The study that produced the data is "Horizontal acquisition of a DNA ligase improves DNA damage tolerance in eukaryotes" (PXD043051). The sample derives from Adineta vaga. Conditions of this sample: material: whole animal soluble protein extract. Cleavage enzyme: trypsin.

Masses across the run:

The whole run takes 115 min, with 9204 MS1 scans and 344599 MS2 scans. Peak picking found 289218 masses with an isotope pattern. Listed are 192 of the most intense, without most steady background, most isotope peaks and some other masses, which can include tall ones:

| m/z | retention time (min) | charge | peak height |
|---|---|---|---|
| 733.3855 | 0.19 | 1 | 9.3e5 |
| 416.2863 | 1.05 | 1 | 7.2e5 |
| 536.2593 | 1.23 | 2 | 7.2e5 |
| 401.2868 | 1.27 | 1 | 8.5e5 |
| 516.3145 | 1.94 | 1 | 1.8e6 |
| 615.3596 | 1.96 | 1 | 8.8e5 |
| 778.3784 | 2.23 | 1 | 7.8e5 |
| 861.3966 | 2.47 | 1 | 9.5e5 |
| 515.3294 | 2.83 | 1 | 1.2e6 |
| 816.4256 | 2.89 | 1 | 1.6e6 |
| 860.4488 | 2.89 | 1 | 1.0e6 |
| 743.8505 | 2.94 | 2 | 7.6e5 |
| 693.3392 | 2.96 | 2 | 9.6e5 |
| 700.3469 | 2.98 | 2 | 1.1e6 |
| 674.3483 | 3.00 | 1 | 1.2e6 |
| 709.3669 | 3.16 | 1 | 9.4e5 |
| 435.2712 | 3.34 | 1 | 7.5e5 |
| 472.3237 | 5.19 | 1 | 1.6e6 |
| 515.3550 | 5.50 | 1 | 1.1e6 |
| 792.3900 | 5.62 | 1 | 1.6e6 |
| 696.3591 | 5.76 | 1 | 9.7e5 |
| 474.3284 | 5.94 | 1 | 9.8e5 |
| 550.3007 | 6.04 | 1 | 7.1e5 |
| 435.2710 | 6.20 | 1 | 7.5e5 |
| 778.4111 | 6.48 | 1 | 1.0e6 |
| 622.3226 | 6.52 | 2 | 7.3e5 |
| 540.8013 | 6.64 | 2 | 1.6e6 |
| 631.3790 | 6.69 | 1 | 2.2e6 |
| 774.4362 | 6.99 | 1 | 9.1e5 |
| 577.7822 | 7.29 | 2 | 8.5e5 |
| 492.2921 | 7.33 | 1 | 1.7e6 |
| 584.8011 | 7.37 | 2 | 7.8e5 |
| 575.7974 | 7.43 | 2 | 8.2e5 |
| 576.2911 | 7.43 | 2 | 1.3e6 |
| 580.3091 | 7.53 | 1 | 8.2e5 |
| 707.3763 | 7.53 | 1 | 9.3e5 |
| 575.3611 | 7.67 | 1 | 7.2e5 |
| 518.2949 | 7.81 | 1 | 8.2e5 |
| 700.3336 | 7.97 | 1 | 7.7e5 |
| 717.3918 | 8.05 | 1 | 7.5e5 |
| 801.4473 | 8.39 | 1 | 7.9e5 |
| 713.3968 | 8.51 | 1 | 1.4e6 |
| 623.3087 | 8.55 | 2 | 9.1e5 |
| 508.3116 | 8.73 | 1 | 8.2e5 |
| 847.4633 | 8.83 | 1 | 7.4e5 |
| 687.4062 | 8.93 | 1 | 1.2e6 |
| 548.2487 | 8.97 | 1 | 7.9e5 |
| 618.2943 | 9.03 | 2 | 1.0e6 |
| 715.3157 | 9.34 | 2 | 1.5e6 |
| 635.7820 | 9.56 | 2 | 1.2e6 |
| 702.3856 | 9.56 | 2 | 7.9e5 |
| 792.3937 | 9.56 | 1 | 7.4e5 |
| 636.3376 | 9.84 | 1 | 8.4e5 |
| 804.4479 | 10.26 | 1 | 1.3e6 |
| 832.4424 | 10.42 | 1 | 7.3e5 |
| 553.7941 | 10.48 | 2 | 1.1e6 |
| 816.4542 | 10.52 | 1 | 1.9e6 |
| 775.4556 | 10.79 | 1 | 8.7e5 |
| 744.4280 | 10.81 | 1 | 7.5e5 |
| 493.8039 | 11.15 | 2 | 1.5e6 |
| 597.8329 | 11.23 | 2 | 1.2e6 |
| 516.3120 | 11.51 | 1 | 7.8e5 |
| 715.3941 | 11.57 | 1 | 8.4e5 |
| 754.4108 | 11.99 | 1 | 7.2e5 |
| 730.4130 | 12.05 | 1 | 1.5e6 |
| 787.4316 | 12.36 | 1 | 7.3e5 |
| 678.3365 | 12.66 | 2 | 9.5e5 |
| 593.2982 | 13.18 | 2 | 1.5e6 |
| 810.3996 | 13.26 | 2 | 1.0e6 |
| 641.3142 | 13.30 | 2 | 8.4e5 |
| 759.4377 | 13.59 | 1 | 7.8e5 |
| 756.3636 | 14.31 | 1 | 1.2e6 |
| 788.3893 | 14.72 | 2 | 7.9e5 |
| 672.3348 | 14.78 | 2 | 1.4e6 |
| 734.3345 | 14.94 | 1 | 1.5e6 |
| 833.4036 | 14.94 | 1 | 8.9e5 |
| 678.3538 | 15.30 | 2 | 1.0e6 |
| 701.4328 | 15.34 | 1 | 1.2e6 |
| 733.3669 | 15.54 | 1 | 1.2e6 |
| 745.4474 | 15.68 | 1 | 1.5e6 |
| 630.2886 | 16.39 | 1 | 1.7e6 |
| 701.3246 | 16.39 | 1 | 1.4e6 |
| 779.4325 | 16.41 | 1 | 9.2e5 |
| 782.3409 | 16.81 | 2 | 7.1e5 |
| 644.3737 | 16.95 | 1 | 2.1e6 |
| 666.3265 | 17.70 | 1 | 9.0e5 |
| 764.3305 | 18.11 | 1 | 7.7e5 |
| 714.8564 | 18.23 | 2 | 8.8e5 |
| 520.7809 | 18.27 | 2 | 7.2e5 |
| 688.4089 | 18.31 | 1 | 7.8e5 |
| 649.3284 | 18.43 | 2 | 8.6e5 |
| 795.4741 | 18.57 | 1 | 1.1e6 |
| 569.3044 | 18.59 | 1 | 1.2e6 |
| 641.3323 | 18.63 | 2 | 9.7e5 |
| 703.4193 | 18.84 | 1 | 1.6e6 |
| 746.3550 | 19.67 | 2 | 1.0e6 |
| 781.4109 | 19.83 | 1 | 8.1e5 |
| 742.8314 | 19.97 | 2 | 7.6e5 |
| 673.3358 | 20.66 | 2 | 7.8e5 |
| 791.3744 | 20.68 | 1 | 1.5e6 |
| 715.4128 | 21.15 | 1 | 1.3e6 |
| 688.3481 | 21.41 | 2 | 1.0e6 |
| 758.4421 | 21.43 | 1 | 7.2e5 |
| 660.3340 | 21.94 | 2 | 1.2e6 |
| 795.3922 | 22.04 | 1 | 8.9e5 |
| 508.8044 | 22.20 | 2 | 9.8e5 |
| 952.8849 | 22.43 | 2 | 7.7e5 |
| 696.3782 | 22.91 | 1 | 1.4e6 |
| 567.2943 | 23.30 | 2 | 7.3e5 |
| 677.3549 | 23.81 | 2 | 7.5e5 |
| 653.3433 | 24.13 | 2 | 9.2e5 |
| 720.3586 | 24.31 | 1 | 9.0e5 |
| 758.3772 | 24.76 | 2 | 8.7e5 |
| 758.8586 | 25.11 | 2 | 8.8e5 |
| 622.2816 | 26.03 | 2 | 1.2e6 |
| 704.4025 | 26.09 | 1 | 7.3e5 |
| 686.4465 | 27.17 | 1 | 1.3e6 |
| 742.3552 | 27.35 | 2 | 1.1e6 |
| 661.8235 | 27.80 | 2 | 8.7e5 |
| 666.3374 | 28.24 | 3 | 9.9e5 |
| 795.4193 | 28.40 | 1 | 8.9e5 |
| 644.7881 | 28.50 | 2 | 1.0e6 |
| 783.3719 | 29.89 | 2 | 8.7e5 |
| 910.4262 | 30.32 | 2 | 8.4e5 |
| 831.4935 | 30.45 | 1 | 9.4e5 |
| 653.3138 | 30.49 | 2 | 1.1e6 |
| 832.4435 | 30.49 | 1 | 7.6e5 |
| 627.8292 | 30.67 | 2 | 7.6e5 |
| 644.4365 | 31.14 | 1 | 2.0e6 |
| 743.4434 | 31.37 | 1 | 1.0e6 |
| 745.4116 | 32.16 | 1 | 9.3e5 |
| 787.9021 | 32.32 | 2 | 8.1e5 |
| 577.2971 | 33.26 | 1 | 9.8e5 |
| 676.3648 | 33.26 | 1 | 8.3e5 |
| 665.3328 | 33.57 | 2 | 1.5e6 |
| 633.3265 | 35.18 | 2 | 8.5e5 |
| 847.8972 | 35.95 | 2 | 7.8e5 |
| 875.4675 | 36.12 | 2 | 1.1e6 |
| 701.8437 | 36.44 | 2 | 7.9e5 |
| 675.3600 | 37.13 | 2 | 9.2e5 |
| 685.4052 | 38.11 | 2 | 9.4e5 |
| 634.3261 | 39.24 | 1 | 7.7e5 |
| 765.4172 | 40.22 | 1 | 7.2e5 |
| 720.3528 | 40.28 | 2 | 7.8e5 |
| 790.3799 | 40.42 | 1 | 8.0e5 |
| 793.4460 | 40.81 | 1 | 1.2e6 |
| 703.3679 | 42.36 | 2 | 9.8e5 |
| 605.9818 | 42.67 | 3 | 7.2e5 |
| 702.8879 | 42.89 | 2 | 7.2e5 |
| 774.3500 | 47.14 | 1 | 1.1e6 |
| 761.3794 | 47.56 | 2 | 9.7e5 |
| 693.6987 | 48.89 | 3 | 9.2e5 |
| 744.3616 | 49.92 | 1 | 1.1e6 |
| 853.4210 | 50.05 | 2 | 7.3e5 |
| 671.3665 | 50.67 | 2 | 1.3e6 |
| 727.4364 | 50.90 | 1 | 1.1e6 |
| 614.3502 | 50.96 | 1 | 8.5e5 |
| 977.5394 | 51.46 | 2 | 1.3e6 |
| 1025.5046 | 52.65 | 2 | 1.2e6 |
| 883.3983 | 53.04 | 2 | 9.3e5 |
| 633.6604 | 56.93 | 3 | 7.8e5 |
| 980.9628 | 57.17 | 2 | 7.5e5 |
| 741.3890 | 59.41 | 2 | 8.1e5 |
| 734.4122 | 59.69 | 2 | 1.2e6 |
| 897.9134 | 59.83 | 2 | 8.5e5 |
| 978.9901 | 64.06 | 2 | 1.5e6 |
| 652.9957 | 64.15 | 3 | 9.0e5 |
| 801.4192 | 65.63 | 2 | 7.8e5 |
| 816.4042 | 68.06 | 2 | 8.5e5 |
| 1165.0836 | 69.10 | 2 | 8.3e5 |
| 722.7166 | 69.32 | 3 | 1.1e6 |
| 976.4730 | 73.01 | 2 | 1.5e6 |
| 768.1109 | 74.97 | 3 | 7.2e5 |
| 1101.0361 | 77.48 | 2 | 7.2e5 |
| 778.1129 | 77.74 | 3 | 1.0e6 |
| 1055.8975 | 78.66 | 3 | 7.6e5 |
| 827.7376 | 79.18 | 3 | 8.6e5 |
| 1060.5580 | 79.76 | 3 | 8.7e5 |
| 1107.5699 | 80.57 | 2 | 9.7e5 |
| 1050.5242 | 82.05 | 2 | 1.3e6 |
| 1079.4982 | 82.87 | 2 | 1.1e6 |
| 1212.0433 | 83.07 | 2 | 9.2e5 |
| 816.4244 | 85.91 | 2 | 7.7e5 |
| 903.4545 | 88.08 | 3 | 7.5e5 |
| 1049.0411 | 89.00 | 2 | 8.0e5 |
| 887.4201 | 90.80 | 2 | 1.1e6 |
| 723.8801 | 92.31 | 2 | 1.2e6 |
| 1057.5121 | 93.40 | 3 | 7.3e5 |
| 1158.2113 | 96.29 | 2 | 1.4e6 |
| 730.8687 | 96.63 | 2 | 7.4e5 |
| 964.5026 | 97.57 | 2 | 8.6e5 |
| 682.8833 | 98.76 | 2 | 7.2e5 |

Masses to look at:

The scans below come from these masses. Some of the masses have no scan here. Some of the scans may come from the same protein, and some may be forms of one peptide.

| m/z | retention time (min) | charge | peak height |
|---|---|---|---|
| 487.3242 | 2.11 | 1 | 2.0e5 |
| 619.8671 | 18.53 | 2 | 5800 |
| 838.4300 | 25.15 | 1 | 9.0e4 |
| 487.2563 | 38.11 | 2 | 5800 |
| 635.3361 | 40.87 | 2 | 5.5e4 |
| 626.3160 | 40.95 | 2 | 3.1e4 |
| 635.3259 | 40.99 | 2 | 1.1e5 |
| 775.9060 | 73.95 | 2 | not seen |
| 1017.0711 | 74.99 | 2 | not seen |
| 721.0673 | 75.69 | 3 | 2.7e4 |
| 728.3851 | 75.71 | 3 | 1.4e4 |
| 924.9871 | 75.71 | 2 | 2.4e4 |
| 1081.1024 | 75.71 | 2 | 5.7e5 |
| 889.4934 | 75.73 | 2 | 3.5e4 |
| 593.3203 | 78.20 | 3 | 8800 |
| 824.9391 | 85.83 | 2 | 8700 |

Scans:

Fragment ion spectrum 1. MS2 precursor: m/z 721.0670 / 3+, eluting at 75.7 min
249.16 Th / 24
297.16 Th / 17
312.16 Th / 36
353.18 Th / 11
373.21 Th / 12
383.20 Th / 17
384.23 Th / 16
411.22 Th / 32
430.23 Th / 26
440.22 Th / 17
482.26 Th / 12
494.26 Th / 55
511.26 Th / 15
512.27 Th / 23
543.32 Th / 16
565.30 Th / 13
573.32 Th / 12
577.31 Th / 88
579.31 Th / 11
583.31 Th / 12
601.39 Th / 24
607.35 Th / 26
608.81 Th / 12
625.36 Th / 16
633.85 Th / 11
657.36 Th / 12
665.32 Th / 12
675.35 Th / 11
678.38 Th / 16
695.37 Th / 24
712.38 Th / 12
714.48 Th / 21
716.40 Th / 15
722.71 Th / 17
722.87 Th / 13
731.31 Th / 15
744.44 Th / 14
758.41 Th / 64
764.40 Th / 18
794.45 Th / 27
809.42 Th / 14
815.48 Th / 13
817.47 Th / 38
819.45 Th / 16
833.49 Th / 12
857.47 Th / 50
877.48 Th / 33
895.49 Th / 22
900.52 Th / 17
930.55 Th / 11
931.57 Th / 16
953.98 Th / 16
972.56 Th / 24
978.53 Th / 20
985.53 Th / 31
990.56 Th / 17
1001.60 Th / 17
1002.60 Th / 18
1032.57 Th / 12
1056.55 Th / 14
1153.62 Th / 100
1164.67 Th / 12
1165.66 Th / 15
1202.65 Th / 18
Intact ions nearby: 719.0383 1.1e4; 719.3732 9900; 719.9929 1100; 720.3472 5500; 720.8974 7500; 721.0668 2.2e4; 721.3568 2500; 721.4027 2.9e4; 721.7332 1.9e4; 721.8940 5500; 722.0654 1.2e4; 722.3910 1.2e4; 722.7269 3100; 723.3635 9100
Fragment annotation: 297.16 is int. PAQ, 312.16 is int. PVD, 373.21 is y3, 383.20 is int. APVD, 384.23 is b5, 411.22 is int. PVDV, 430.23 is y4, 512.27 is int. PVDVT, 543.32 is y5, 577.31 is y11(2+), 625.36 is int. PVDVTI, 633.85 is y12(2+), 657.36 is y6, 678.38 is y20(3+), 695.37 is b8, 758.41 is y7, 794.45 is b9, 857.47 is y8, 877.48 is b10-H2O, 895.49 is b10, 985.53 is y9, 990.56 is b11-H2O, 1056.55 is y10, 1153.62 is y11
Best candidate: AGAIAPVDVTIPAQVTNLGPEK (prob. 0.99)
Source protein: 60S acidic ribosomal protein P0 (XAT740_LOCUS59513, A0A816GJJ1, Adineta ricciae)

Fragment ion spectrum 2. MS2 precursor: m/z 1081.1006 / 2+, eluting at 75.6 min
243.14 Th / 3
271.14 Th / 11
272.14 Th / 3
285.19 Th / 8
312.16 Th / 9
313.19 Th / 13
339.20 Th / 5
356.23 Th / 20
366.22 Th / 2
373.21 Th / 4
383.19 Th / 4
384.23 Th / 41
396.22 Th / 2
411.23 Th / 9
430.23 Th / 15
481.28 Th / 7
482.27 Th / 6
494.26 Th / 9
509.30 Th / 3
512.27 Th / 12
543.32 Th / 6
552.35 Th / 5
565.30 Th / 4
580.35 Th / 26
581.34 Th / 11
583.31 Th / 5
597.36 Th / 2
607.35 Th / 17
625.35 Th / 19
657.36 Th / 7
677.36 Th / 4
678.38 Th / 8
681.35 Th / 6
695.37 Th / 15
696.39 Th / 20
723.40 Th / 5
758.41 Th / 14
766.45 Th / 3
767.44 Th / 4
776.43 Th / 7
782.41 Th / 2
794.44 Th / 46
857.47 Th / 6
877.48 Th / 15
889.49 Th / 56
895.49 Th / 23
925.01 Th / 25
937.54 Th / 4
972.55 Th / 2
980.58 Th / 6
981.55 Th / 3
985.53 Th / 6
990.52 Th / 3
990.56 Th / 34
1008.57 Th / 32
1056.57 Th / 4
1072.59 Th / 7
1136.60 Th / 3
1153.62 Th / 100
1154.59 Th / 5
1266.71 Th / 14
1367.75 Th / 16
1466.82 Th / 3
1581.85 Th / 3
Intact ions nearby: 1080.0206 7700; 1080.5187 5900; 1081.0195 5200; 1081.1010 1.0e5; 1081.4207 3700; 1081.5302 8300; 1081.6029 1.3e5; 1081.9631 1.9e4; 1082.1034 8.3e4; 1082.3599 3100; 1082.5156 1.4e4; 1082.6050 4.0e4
The same neutral mass as scan 1, in a different charge state and at about the same time. Shared peaks include that scan's y4, y5, y6, y7, y8, y9, y10 and y11.
Fragment annotation: 285.19 is a4, 312.16 is int. PVD, 313.19 is b4, 356.23 is a5, 366.22 is b5-H2O, 373.21 is y3, 383.19 is int. APVD, 384.23 is b5, 396.22 is int. PAQV, 411.23 is int. PVDV, 430.23 is y4, 481.28 is b6, 512.27 is int. PVDVT, 543.32 is y5, 552.35 is a7, 580.35 is b7, 625.35 is int. PVDVTI, 657.36 is y6, 677.36 is b8-H2O, 695.37 is b8, 758.41 is y7, 766.45 is a9, 776.43 is b9-H2O, 794.44 is b9, 857.47 is y8, 877.48 is b10-H2O, 889.49 is y17(2+), 895.49 is b10, 925.01 is y18(2+), 972.55 is y19-H2O(2+), 980.58 is a11, 981.55 is y19(2+), 985.53 is y9, 990.56 is b11-H2O, 1008.57 is b11, 1056.57 is y10, 1072.59 is prec-NH3(2+), 1136.60 is y11-NH3, 1153.62 is y11, 1266.71 is y12, 1367.75 is y13, 1466.82 is y14, 1581.85 is y15
Best candidate: AGAIAPVDVTIPAQVTNLGPEK (prob. 0.99)
Source protein: 60S acidic ribosomal protein P0 (XAT740_LOCUS59513, A0A816GJJ1, Adineta ricciae)

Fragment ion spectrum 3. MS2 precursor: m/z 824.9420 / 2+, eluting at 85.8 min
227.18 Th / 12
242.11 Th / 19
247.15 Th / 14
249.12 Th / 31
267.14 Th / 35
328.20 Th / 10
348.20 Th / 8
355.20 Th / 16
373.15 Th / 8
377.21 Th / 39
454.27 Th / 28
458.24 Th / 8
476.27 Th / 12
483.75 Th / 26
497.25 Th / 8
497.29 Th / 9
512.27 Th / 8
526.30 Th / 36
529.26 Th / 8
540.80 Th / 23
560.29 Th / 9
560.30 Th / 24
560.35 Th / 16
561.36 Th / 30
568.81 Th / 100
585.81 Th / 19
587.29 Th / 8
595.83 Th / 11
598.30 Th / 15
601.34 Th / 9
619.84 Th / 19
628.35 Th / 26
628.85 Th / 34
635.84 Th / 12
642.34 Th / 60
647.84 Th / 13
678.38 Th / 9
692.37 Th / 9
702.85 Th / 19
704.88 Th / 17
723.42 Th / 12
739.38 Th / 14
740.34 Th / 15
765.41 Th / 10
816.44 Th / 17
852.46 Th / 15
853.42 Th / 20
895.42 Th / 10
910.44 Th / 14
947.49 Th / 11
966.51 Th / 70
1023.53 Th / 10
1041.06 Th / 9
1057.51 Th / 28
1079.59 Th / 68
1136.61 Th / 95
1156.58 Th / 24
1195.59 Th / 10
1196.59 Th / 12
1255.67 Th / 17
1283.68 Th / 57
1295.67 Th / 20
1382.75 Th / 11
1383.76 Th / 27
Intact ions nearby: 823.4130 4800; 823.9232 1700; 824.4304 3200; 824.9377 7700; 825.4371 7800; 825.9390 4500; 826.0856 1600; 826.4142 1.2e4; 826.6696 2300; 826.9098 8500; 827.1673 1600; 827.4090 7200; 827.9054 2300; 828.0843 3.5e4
Fragment annotation: 227.18 is b2, 247.15 is int. FV, 249.12 is y2-H2O, 267.14 is y2, 348.20 is y3-H2O, 483.75 is b8(2+), 497.25 is int. PHVY, 560.30 is b10-NH3(2+), 560.35 is b5, 568.81 is b10(2+), 642.34 is b11(2+), 702.85 is y12-H2O(2+), 723.42 is b6, 740.34 is int. PHVYEN, 765.41 is b13(2+), 816.44 is prec-NH3(2+), 852.46 is b7, 966.51 is b8, 1079.59 is b9, 1136.61 is b10, 1283.68 is b11, 1382.75 is b12
Best candidate: LLPHVYENIGFVFT (prob. 0.99)
Source protein: a variant or close relative of 60S acidic ribosomal protein P0 (XAT740_LOCUS59513, A0A816GJJ1, Adineta ricciae)

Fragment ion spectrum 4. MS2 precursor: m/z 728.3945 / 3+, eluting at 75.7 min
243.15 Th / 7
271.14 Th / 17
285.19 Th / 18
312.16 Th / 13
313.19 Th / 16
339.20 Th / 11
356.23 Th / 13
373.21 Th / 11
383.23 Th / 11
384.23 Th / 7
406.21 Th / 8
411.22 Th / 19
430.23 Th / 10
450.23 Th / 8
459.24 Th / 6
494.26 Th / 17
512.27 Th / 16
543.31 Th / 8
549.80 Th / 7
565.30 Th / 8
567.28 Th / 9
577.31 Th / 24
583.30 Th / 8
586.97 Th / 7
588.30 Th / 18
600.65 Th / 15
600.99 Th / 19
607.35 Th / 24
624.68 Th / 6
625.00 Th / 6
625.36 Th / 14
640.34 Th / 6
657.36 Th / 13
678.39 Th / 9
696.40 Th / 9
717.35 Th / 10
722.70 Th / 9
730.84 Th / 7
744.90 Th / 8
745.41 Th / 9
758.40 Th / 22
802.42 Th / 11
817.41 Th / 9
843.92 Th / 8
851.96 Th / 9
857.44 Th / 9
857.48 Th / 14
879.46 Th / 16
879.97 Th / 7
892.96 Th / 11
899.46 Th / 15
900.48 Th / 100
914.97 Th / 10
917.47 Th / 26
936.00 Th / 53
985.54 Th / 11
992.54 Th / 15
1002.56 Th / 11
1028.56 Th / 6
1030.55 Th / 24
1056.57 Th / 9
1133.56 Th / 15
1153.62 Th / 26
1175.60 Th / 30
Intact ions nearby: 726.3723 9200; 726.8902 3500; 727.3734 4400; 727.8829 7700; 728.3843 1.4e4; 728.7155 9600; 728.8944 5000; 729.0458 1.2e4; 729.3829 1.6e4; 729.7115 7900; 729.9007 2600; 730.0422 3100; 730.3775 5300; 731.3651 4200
Relative to scan 2, the neutral mass is about 21.98 Da heavier. Shared peaks include scan 2's y4, y5, y6, y7, y8, y9, y10 and y11. Shifted by that mass, divided by the ion's charge: that scan's b8 to 717.35, b10 to 917.47, b11 to 1030.55, y17(2+) to 900.48, y18(2+) to 936.00.
Fragment annotation: 285.19 is a4, 313.19 is b4, 356.23 is a5, 373.21 is y3, 383.23 is int. TIPA, 384.23 is b5, 430.23 is y4, 543.31 is y5, 577.31 is y11(2+), 640.34 is y6-NH3, 657.36 is y6, 717.35 is b8, 758.40 is y7, 802.42 is y15(2+), 851.96 is y16(2+), 857.48 is y8, 899.46 is b10-H2O, 900.48 is y17(2+), 917.47 is b10, 936.00 is y18(2+), 985.54 is y9, 992.54 is y19(2+), 1002.56 is a11, 1030.55 is b11, 1056.57 is y10, 1153.62 is y11
Best candidate: AGAIAPVDVTIPAQVTNLGPEK plus a sodium ion in place of a proton (+21.982 Da), site not determined (prob. 0.90)
Source protein: 60S acidic ribosomal protein P0 (XAT740_LOCUS59513, A0A816GJJ1, Adineta ricciae)

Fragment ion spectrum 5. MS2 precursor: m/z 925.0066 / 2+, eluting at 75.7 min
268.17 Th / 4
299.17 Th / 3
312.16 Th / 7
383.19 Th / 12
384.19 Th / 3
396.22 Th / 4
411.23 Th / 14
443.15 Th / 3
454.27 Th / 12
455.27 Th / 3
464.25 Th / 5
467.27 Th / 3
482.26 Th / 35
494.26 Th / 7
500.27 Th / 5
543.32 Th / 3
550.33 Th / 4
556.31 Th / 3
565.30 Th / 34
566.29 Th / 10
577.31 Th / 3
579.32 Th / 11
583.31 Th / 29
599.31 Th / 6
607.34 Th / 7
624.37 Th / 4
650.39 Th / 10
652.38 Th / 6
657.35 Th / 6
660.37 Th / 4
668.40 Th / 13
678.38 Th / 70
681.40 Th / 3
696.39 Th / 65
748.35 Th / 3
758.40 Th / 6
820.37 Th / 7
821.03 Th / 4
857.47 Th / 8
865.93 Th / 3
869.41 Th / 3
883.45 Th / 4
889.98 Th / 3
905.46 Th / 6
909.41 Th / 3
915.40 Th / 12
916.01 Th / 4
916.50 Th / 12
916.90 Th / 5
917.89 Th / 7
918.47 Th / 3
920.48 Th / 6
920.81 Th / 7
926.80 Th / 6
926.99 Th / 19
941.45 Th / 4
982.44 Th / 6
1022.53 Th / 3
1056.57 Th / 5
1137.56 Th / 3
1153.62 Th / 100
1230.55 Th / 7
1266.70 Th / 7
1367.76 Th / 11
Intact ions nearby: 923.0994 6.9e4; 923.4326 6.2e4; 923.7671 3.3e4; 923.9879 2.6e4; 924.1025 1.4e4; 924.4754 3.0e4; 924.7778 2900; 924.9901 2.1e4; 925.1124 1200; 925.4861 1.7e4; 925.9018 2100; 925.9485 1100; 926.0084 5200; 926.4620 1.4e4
Relative to scan 1, the neutral mass is about 312.18 Da lighter. Recurring here: that scan's y5, y6, y7, y8, y10, y11 and y11(2+). Moved by the same mass: that scan's b8 to 383.19 (b4 here), b9 to 482.26 (b5 here), b10 to 583.31 (b6 here).
Fragment annotation: 268.17 is b3, 299.17 is int. AQV, 312.16 is int. PVD, 383.19 is b4, 396.22 is int. PAQV, 411.23 is int. PVDV, 464.25 is b5-H2O, 482.26 is b5, 543.32 is y5, 565.30 is b6-H2O, 577.31 is y11(2+), 583.31 is b6, 657.35 is y6, 668.40 is a7, 678.38 is b7-H2O, 696.39 is b7, 758.40 is y7, 857.47 is y8, 916.01 is prec-H2O(2+), 916.50 is prec-NH3(2+), 1056.57 is y10, 1153.62 is y11, 1266.70 is y12, 1367.76 is y13
Best candidate: APVDVTIPAQVTNLGPEK (prob. 0.99)
Source protein: 60S acidic ribosomal protein P0 (XAT740_LOCUS59513, A0A816GJJ1, Adineta ricciae)

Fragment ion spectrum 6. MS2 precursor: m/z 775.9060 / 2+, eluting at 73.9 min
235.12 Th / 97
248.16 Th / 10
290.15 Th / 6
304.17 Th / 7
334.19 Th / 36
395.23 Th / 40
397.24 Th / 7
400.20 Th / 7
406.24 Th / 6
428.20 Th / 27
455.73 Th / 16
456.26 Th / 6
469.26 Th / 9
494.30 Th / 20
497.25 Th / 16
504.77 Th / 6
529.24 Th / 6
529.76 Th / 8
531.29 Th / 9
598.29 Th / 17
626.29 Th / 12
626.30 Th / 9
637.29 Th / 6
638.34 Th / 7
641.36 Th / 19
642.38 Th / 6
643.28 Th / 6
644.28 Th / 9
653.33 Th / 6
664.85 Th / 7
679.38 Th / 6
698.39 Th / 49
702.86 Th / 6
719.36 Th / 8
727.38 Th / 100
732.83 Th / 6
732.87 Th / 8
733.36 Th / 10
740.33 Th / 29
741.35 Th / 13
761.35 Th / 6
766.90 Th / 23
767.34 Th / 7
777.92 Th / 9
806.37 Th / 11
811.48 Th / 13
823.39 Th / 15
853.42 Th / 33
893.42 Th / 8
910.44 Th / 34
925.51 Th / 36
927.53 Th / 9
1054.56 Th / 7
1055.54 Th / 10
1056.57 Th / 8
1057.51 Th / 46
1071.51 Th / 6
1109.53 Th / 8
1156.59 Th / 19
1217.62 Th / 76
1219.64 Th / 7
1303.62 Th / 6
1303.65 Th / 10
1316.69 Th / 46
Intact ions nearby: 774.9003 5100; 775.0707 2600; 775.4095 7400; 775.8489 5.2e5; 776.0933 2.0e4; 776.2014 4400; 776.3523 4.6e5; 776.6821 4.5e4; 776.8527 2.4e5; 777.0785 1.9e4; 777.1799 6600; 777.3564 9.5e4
Fragment annotation: 235.12 is b2, 248.16 is y2, 304.17 is int. GFV, 334.19 is b3, 395.23 is y3, 397.24 is y7-H2O(2+), 406.24 is y7(2+), 455.73 is b8(2+), 469.26 is a4, 494.30 is y4, 497.25 is b4, 626.29 is b5, 641.36 is y5, 698.39 is y6, 702.86 is b12(2+), 727.38 is y12(2+), 740.33 is b6, 766.90 is prec-H2O(2+), 811.48 is y7, 853.42 is b7, 893.42 is b8-NH3, 910.44 is b8, 925.51 is y8, 1054.56 is y9, 1057.51 is b9, 1156.59 is b10, 1217.62 is y10, 1303.65 is b11, 1316.69 is y11
Best candidate: PHVYENIGFVFTK (prob. 0.99)
Source protein: a variant or close relative of 60S acidic ribosomal protein P0 (XAT740_LOCUS59513, A0A816GJJ1, Adineta ricciae)

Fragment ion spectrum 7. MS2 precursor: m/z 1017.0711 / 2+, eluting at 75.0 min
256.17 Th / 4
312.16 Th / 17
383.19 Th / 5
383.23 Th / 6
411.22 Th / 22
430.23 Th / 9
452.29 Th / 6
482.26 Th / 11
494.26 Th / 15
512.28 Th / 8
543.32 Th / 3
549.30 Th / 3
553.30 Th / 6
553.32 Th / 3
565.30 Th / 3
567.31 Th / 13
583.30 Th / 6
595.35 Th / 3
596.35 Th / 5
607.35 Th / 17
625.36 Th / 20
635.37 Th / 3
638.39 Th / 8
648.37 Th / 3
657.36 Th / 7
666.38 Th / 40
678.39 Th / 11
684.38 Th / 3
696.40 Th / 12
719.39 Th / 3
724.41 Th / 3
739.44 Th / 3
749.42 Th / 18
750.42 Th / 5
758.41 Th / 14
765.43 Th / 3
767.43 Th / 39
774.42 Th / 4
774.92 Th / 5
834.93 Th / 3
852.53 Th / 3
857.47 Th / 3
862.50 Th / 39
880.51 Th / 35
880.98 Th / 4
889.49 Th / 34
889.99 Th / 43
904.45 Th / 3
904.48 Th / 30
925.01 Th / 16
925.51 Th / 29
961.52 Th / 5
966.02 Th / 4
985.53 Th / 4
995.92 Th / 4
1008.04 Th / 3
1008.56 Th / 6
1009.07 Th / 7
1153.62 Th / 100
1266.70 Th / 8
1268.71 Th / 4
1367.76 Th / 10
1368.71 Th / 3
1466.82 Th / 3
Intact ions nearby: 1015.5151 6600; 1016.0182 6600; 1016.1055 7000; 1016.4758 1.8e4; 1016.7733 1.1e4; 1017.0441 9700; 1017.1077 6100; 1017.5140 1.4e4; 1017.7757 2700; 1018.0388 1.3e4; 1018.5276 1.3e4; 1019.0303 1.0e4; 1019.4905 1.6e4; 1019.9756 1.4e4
Relative to scan 1, the neutral mass is about 128.05 Da lighter. The peaks in common include that scan's y4, y5, y6, y7, y8, y9 and y11. Shifted by that mass: scan 1's b5 to 256.17 (b3 here), b8 to 567.31 (b6 here), b9 to 666.38 (b7 here), b10 to 767.43 (b8 here).
Fragment annotation: 256.17 is b3, 312.16 is int. PVD, 383.19 is int. APVD, 383.23 is int. TIPA, 411.22 is int. PVDV, 430.23 is y4, 452.29 is b5, 512.28 is int. PVDVT, 543.32 is y5, 549.30 is b6-H2O, 567.31 is b6, 625.36 is int. PVDVTI, 638.39 is a7, 648.37 is b7-H2O, 657.36 is y6, 666.38 is b7, 684.38 is y13(2+), 739.44 is a8, 749.42 is b8-H2O, 758.41 is y7, 767.43 is b8, 857.47 is y8, 862.50 is b9-H2O, 880.51 is b9, 880.98 is y17-NH3(2+), 889.49 is y17(2+), 889.99 is y17(2+) 13C, 925.01 is y18(2+), 925.51 is y18(2+) 13C, 985.53 is y9, 1008.56 is prec-NH3(2+), 1153.62 is y11, 1266.70 is y12, 1367.76 is y13, 1466.82 is y14
Best candidate: AIAPVDVTIPAQVTNLGPEK (prob. 0.99)
Source protein: 60S acidic ribosomal protein P0 (XAT740_LOCUS59513, A0A816GJJ1, Adineta ricciae)

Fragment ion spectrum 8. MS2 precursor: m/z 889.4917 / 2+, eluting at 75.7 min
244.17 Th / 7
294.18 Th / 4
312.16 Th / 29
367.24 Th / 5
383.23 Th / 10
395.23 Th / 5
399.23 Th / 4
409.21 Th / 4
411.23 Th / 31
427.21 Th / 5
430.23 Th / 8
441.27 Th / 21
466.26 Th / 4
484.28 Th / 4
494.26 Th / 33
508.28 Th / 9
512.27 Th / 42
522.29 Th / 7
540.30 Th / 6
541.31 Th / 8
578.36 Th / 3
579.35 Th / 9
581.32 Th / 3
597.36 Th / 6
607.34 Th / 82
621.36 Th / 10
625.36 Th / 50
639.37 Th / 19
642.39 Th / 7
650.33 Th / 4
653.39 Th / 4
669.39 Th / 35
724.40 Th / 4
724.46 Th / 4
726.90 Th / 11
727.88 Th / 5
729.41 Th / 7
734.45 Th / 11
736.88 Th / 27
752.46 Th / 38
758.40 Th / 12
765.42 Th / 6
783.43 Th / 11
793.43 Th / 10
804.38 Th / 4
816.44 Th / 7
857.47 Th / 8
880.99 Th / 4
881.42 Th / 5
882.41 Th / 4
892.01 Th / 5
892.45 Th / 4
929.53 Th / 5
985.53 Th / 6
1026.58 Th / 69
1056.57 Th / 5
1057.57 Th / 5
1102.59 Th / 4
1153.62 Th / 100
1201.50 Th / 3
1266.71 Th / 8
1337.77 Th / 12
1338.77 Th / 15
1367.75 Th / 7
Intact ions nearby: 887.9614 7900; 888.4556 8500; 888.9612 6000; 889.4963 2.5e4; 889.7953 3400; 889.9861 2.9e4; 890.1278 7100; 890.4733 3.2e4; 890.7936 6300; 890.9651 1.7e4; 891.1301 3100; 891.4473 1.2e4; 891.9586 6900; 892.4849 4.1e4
Relative to scan 5, the neutral mass is about 71.03 Da lighter. Recurring here: scan 5's y7, y8, y10, y11, y12 and y13. Shifted by that mass: scan 5's b4 to 312.16 (b3 here), b5 to 411.23 (b4 here), b6 to 512.27 (b5 here), b7 to 625.36 (b6 here).
Fragment annotation: 312.16 is b3, 383.23 is a4, 411.23 is b4, 430.23 is y4, 484.28 is a5, 494.26 is b5-H2O, 512.27 is b5, 597.36 is a6, 607.34 is b6-H2O, 625.36 is b6, 758.40 is y7, 857.47 is y8, 880.99 is prec-NH3(2+), 985.53 is y9, 1056.57 is y10, 1057.57 is y10 13C, 1153.62 is y11, 1266.71 is y12, 1367.75 is y13
Best candidate: PVDVTIPAQVTNLGPEK (prob. 0.99)
Source protein: 60S acidic ribosomal protein P0 (XAT740_LOCUS59513, A0A816GJJ1, Adineta ricciae)

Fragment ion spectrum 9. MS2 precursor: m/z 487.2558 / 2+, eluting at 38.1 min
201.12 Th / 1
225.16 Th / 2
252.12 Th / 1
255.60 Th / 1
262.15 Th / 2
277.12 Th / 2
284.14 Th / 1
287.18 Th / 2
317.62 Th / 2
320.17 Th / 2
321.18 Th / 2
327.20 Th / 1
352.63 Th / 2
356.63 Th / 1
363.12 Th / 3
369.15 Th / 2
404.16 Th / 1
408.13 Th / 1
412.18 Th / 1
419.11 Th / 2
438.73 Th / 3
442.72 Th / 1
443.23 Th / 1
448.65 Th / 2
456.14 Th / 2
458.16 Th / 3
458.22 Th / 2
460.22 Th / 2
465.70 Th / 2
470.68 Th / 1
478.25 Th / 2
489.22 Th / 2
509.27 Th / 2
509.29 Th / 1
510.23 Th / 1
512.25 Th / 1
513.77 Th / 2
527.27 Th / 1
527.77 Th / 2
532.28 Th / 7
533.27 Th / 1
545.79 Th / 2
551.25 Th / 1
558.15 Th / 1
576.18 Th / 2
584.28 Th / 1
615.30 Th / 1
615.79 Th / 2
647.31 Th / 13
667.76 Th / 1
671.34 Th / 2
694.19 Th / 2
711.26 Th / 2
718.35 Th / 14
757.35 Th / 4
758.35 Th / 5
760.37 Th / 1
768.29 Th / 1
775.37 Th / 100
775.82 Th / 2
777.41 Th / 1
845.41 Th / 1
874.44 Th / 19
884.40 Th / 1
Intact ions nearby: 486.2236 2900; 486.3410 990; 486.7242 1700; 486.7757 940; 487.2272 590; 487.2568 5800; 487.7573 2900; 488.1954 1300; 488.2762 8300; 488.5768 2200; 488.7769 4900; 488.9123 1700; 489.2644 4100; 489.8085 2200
Fragment annotation: 262.15 is y2, 327.20 is b4, 478.25 is prec-H2O(2+), 532.28 is y5, 647.31 is y6, 718.35 is y7, 757.35 is y8-H2O, 758.35 is y8-NH3, 775.37 is y8, 874.44 is y9
Best candidate: VVGADNVGSR (prob. 0.99)
Source protein: 60S acidic ribosomal protein P0 (XAT740_LOCUS59513, A0A816GJJ1, Adineta ricciae)

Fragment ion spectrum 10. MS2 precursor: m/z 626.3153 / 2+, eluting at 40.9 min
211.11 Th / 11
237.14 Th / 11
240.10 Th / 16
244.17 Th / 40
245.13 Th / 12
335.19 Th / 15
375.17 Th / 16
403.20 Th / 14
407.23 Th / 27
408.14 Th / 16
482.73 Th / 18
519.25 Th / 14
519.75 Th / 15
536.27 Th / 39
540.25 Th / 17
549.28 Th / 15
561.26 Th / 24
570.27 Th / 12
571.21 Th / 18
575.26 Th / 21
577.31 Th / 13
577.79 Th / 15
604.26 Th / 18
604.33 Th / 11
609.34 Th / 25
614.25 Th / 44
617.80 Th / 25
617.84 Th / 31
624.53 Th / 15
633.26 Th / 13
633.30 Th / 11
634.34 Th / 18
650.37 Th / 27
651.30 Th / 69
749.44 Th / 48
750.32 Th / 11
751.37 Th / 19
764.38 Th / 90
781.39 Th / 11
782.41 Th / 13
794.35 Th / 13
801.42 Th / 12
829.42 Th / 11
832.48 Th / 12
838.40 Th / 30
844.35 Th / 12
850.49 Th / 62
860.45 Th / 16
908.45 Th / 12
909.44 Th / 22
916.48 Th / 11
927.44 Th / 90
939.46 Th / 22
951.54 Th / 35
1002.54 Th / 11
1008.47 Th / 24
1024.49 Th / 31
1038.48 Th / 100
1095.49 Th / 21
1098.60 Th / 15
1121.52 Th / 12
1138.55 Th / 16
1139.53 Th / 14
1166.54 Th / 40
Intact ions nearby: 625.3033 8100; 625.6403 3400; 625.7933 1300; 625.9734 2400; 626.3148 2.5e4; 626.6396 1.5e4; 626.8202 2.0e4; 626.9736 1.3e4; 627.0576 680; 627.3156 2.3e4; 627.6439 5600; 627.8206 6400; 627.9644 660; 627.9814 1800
Fragment annotation: 244.17 is y2, 375.17 is int. T(-h2o)QY, 407.23 is y3, 408.14 is int. DEY, 519.25 is y4-NH3, 519.75 is y8-NH3(2+), 536.27 is y4, 561.26 is y9-NH3(2+), 617.80 is prec-NH3(2+), 633.30 is y5-H2O, 651.30 is y5, 764.38 is y6, 909.44 is y7-H2O, 927.44 is y7, 1008.47 is b8, 1038.48 is y8-NH3, 1121.52 is y9-NH3, 1138.55 is y9
Best candidate: LT(-h2o)QYLDEYPK (prob. 0.90)
Source protein: 60S acidic ribosomal protein P0 (XAT740_LOCUS59513, A0A816GJJ1, Adineta ricciae)

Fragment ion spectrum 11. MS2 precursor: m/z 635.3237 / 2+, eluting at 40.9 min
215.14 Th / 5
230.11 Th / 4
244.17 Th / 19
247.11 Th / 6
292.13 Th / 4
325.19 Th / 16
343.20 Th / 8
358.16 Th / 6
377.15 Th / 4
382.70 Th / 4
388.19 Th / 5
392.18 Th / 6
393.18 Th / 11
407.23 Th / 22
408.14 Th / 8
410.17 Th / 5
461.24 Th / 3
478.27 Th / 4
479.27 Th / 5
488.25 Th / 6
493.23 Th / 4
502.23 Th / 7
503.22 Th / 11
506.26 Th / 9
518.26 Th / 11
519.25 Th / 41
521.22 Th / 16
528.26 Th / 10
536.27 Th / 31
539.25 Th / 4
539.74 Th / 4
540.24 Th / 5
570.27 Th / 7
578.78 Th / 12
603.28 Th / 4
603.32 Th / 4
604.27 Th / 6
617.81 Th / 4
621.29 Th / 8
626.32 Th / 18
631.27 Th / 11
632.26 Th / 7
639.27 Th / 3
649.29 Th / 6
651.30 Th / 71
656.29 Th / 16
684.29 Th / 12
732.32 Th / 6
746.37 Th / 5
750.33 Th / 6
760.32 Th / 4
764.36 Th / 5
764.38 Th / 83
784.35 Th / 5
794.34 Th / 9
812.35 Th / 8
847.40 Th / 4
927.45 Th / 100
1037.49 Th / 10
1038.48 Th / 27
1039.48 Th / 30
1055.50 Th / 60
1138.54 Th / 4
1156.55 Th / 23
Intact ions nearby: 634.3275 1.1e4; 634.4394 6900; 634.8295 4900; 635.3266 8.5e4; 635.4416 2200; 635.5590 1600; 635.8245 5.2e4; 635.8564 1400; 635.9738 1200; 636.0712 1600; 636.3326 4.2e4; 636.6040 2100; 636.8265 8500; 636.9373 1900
Against scan 10, the neutral mass is about 18.02 Da heavier. Shared peaks include that scan's y2, y3, y4, y5, y6 and y7. Shifted by that mass: scan 10's y9 to 1156.55.
Fragment annotation: 215.14 is b2, 230.11 is int. TQ, 244.17 is y2, 292.13 is int. QY, 325.19 is b3-H2O, 343.20 is b3, 358.16 is int. LDE, 382.70 is y6(2+), 392.18 is int. YLD, 393.18 is int. TQY, 407.23 is y3, 408.14 is int. DEY, 478.27 is a4, 488.25 is b4-H2O, 506.26 is b4, 518.26 is y4-H2O, 521.22 is int. YLDE, 528.26 is y8(2+), 536.27 is y4, 570.27 is y9-NH3(2+), 578.78 is y9(2+), 626.32 is prec-H2O(2+), 651.30 is y5, 746.37 is y6-H2O, 764.38 is y6, 927.45 is y7, 1037.49 is y8-H2O, 1038.48 is y8-NH3, 1039.48 is y8-NH3 13C, 1055.50 is y8, 1138.54 is y9-H2O, 1156.55 is y9
Best candidate: LTQYLDEYPK (prob. 0.99)
Source protein: 60S acidic ribosomal protein P0 (XAT740_LOCUS59513, A0A816GJJ1, Adineta ricciae)

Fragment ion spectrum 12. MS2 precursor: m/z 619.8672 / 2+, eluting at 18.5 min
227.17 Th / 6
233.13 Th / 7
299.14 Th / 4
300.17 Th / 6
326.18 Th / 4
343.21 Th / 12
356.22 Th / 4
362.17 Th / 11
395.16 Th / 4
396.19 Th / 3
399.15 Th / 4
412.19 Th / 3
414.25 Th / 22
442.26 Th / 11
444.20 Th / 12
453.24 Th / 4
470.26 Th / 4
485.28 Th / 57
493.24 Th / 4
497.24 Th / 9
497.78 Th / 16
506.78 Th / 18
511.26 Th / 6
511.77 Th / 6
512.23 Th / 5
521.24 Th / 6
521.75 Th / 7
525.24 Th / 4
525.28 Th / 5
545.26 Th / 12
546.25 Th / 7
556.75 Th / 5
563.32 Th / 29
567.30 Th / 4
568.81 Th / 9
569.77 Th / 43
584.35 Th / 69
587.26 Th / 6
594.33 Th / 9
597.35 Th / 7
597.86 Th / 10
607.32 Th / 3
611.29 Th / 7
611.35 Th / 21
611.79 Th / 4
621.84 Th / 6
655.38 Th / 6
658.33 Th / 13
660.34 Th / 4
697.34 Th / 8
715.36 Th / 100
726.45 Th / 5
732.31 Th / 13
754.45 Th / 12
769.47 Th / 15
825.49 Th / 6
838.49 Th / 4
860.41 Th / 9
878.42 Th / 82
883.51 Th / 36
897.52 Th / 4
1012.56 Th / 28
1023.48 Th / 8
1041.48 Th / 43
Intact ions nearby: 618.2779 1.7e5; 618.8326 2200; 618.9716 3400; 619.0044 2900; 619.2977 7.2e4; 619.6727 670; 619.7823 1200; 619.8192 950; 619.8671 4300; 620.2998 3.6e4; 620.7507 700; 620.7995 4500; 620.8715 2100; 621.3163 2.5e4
Fragment annotation: 227.17 is b2, 300.17 is int. NK(cam), 326.18 is y3-NH3, 343.21 is y3, 356.22 is b3, 414.25 is y4, 442.26 is y8(2+), 470.26 is b4, 485.28 is y5, 497.78 is y9-H2O(2+), 506.78 is y9(2+), 563.32 is y10(2+), 584.35 is y6, 611.35 is prec-NH3(2+), 655.38 is b5, 726.45 is a6, 754.45 is b6, 769.47 is y7, 825.49 is b7, 883.51 is y8, 1012.56 is y9
Best candidate: LLENK(cam)VAAPAR (prob. 0.90)
Source protein: 60S acidic ribosomal protein P0 (XAT740_LOCUS59513, A0A816GJJ1, Adineta ricciae)

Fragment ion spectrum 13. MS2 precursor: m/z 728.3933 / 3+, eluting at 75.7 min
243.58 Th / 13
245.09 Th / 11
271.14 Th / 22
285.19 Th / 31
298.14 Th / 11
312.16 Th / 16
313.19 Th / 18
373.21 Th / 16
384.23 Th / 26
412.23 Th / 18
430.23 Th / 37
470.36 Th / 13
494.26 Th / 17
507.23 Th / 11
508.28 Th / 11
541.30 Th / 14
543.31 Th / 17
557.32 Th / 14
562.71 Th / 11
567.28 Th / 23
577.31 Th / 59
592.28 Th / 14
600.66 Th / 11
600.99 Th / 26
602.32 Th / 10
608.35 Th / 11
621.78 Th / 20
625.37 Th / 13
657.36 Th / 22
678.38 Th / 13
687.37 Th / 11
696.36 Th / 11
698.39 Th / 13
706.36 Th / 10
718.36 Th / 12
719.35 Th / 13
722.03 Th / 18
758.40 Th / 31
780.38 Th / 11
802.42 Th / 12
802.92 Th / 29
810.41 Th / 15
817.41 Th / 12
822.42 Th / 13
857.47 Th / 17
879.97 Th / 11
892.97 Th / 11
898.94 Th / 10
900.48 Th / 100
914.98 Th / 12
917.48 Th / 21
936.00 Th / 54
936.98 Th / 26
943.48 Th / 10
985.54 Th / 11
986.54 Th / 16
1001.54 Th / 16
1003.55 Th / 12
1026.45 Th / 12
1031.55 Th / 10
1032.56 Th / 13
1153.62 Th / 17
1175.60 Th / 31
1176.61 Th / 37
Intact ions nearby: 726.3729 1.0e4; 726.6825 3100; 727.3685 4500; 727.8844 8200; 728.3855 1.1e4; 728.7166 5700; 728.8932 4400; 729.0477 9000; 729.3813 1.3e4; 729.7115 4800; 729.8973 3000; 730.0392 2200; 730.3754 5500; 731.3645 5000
The same precursor as scan 4 and at about the same time. The peaks in common include scan 4's y7, y8, y9, y11, y11(2+), y15(2+), y17(2+) and y18(2+).
Fragment annotation: 285.19 is a4, 313.19 is b4, 373.21 is y3, 384.23 is b5, 430.23 is y4, 543.31 is y5, 577.31 is y11(2+), 657.36 is y6, 758.40 is y7, 802.42 is y15(2+), 857.47 is y8, 900.48 is y17(2+), 917.48 is b10, 936.00 is y18(2+), 985.54 is y9, 1153.62 is y11
Best candidate: AGAIAPVDVTIPAQVTNLGPEK plus a sodium ion in place of a proton (+21.982 Da), site not determined (prob. 0.90)
Source protein: 60S acidic ribosomal protein P0 (XAT740_LOCUS59513, A0A816GJJ1, Adineta ricciae)

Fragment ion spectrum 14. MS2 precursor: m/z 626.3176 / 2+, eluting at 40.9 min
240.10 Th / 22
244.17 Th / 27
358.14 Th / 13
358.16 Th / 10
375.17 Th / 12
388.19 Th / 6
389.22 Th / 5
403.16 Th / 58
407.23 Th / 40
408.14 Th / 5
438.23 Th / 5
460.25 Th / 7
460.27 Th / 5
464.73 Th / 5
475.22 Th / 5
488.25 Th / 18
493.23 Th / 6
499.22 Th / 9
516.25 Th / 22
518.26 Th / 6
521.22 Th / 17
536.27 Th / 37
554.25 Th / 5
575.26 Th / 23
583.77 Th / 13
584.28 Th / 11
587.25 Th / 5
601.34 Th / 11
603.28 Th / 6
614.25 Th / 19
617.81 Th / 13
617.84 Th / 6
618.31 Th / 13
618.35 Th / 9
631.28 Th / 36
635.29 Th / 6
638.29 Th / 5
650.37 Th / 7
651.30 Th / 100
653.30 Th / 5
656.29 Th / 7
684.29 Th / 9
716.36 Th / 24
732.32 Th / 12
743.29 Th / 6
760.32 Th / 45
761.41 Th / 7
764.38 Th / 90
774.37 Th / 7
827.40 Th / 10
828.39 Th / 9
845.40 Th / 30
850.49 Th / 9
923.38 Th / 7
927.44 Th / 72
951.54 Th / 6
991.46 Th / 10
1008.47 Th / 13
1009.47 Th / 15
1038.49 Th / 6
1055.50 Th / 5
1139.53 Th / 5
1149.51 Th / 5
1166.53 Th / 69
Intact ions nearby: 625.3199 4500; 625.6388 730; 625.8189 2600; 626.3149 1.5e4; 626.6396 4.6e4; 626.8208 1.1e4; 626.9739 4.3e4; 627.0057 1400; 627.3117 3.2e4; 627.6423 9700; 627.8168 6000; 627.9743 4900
Same precursor as scan 10 and at about the same time. Recurring here: scan 10's b8, y2, y3, y4, y5, y6 and y7.
Fragment annotation: 244.17 is y2, 358.16 is int. LDE, 375.17 is int. T(-h2o)QY, 389.22 is y3-H2O, 407.23 is y3, 460.25 is a4, 488.25 is b4, 518.26 is y4-H2O, 521.22 is int. YLDE, 536.27 is y4, 601.34 is b5, 617.81 is prec-NH3(2+), 618.31 is prec-NH3(2+) 13C, 651.30 is y5, 716.36 is b6, 764.38 is y6, 827.40 is b7-H2O, 828.39 is b7-NH3, 845.40 is b7, 927.44 is y7, 1008.47 is b8, 1009.47 is b8 13C, 1038.49 is y8-NH3, 1055.50 is y8
Best candidate: LT(-h2o)QYLDEYPK (prob. 0.85)
Source protein: 60S acidic ribosomal protein P0 (XAT740_LOCUS59513, A0A816GJJ1, Adineta ricciae)

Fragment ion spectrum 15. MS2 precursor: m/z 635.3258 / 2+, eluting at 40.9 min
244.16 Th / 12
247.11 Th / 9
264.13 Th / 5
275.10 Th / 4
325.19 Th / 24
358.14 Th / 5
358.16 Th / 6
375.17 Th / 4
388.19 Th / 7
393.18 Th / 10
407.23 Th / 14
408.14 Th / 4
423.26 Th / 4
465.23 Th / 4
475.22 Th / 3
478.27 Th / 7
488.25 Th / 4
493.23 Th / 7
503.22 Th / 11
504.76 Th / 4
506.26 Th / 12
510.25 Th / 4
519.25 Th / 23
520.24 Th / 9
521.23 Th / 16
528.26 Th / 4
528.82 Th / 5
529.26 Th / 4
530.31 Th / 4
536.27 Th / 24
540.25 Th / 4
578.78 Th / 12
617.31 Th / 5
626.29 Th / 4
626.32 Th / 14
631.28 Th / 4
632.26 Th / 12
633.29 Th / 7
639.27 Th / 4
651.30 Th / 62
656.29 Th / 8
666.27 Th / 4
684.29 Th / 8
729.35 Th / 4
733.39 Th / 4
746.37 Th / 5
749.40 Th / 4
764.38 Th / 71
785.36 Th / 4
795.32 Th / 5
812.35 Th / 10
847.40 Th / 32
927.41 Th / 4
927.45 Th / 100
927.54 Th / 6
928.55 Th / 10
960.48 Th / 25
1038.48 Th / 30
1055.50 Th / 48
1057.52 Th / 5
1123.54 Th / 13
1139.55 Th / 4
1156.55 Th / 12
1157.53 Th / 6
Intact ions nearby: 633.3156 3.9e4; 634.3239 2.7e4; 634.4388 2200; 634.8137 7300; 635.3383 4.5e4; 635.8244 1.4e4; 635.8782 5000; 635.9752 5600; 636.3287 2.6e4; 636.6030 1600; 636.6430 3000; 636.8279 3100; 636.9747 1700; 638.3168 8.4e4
The same precursor as scan 11 and at about the same time. The peaks in common include scan 11's y4, y5, y6, y7, y8, y8(2+), y9 and y9(2+).
Fragment annotation: 244.16 is y2, 325.19 is b3-H2O, 358.16 is int. LDE, 375.17 is int. TQY-H2O, 393.18 is int. TQY, 407.23 is y3, 408.14 is int. DEY, 478.27 is a4, 488.25 is b4-H2O, 506.26 is b4, 520.24 is int. QYLD, 521.23 is int. YLDE, 528.26 is y8(2+), 536.27 is y4, 578.78 is y9(2+), 626.32 is prec-H2O(2+), 633.29 is y5-H2O, 651.30 is y5, 746.37 is y6-H2O, 764.38 is y6, 927.45 is y7, 1038.48 is y8-NH3, 1055.50 is y8, 1156.55 is y9
Best candidate: LTQYLDEYPK (prob. 0.99)
Source protein: 60S acidic ribosomal protein P0 (XAT740_LOCUS59513, A0A816GJJ1, Adineta ricciae)

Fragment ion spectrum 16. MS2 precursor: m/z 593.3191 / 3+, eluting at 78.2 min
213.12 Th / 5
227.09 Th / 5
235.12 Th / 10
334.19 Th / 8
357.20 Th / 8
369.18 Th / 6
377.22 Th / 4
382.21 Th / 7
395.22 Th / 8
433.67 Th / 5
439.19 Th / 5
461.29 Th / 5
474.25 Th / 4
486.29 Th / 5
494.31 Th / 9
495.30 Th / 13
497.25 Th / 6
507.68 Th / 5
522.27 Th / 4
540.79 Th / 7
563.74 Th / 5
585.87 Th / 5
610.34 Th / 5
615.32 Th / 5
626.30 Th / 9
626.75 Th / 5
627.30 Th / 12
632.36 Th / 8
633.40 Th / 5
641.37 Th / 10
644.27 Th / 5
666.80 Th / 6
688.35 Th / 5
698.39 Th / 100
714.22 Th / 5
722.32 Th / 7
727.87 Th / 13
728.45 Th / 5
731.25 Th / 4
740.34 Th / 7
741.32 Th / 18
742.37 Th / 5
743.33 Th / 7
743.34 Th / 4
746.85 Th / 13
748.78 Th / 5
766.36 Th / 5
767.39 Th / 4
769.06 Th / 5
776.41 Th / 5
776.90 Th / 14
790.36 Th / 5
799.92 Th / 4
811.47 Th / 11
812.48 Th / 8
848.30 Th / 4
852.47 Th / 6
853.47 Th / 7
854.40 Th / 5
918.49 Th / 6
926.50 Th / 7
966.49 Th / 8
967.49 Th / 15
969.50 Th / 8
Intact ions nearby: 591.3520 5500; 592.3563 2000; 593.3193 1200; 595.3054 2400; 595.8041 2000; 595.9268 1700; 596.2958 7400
Relative to scan 6, this peptide measures about 227.14 Da heavier. The peaks in common include that scan's y3, y4, y5, y6 and y7. Shifted by that mass: that scan's b6 to 967.49 (b8 here).
Fragment annotation: 334.19 is int. PHV, 377.22 is y3-H2O, 395.22 is y3, 461.29 is b4, 494.31 is y4, 497.25 is int. PHVY, 540.79 is b9(2+), 626.30 is int. PHVYE, 641.37 is y5, 698.39 is y6, 727.87 is y12(2+), 741.32 is int. PHVYEN(deam), 767.39 is y13-H2O(2+), 776.41 is y13(2+), 811.47 is y7, 852.47 is b7, 926.50 is y8, 967.49 is b8
Best candidate: LLPHVYEN(deam)IGFVFTK (prob. 0.99)
Source protein: a variant or close relative of 60S acidic ribosomal protein P0 (XAT740_LOCUS59513, A0A816GJJ1, Adineta ricciae)

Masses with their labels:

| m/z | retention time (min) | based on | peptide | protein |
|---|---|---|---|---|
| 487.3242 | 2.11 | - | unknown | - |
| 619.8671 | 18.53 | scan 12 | LLENK(cam)VAAPAR | 60S acidic ribosomal protein P0 (A0A816GJJ1) |
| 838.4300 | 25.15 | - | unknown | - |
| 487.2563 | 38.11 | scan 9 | VVGADNVGSR | 60S acidic ribosomal protein P0 (A0A816GJJ1) |
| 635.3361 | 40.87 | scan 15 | LTQYLDEYPK | 60S acidic ribosomal protein P0 (A0A816GJJ1) |
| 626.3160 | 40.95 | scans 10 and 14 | LT(-h2o)QYLDEYPK | 60S acidic ribosomal protein P0 (A0A816GJJ1) |
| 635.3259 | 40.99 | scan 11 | LTQYLDEYPK | 60S acidic ribosomal protein P0 (A0A816GJJ1) |
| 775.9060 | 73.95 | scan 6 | PHVYENIGFVFTK | a variant or close relative of 60S acidic ribosomal protein P0 (A0A816GJJ1) |
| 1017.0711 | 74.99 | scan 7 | AIAPVDVTIPAQVTNLGPEK | 60S acidic ribosomal protein P0 (A0A816GJJ1) |
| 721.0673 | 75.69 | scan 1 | AGAIAPVDVTIPAQVTNLGPEK | 60S acidic ribosomal protein P0 (A0A816GJJ1) |
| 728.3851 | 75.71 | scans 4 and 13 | AGAIAPVDVTIPAQVTNLGPEK with a sodium ion in place of a proton (+21.982 Da); the site is not settled | 60S acidic ribosomal protein P0 (A0A816GJJ1) |
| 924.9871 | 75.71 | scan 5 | APVDVTIPAQVTNLGPEK | 60S acidic ribosomal protein P0 (A0A816GJJ1) |
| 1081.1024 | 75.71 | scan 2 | AGAIAPVDVTIPAQVTNLGPEK | 60S acidic ribosomal protein P0 (A0A816GJJ1) |
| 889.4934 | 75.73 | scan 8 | PVDVTIPAQVTNLGPEK | 60S acidic ribosomal protein P0 (A0A816GJJ1) |
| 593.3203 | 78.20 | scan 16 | LLPHVYEN(deam)IGFVFTK | a variant or close relative of 60S acidic ribosomal protein P0 (A0A816GJJ1) |
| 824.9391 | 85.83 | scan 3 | LLPHVYENIGFVFT | a variant or close relative of 60S acidic ribosomal protein P0 (A0A816GJJ1) |

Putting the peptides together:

- Scans 1, 2, 3, 4, 5, 6, 7, 8, 9, 10, 11, 12, 13, 14, 15 and 16: 10 peptides of 60S acidic ribosomal protein P0 (XAT740_LOCUS59513, A0A816GJJ1, Adineta ricciae) or of its close relatives.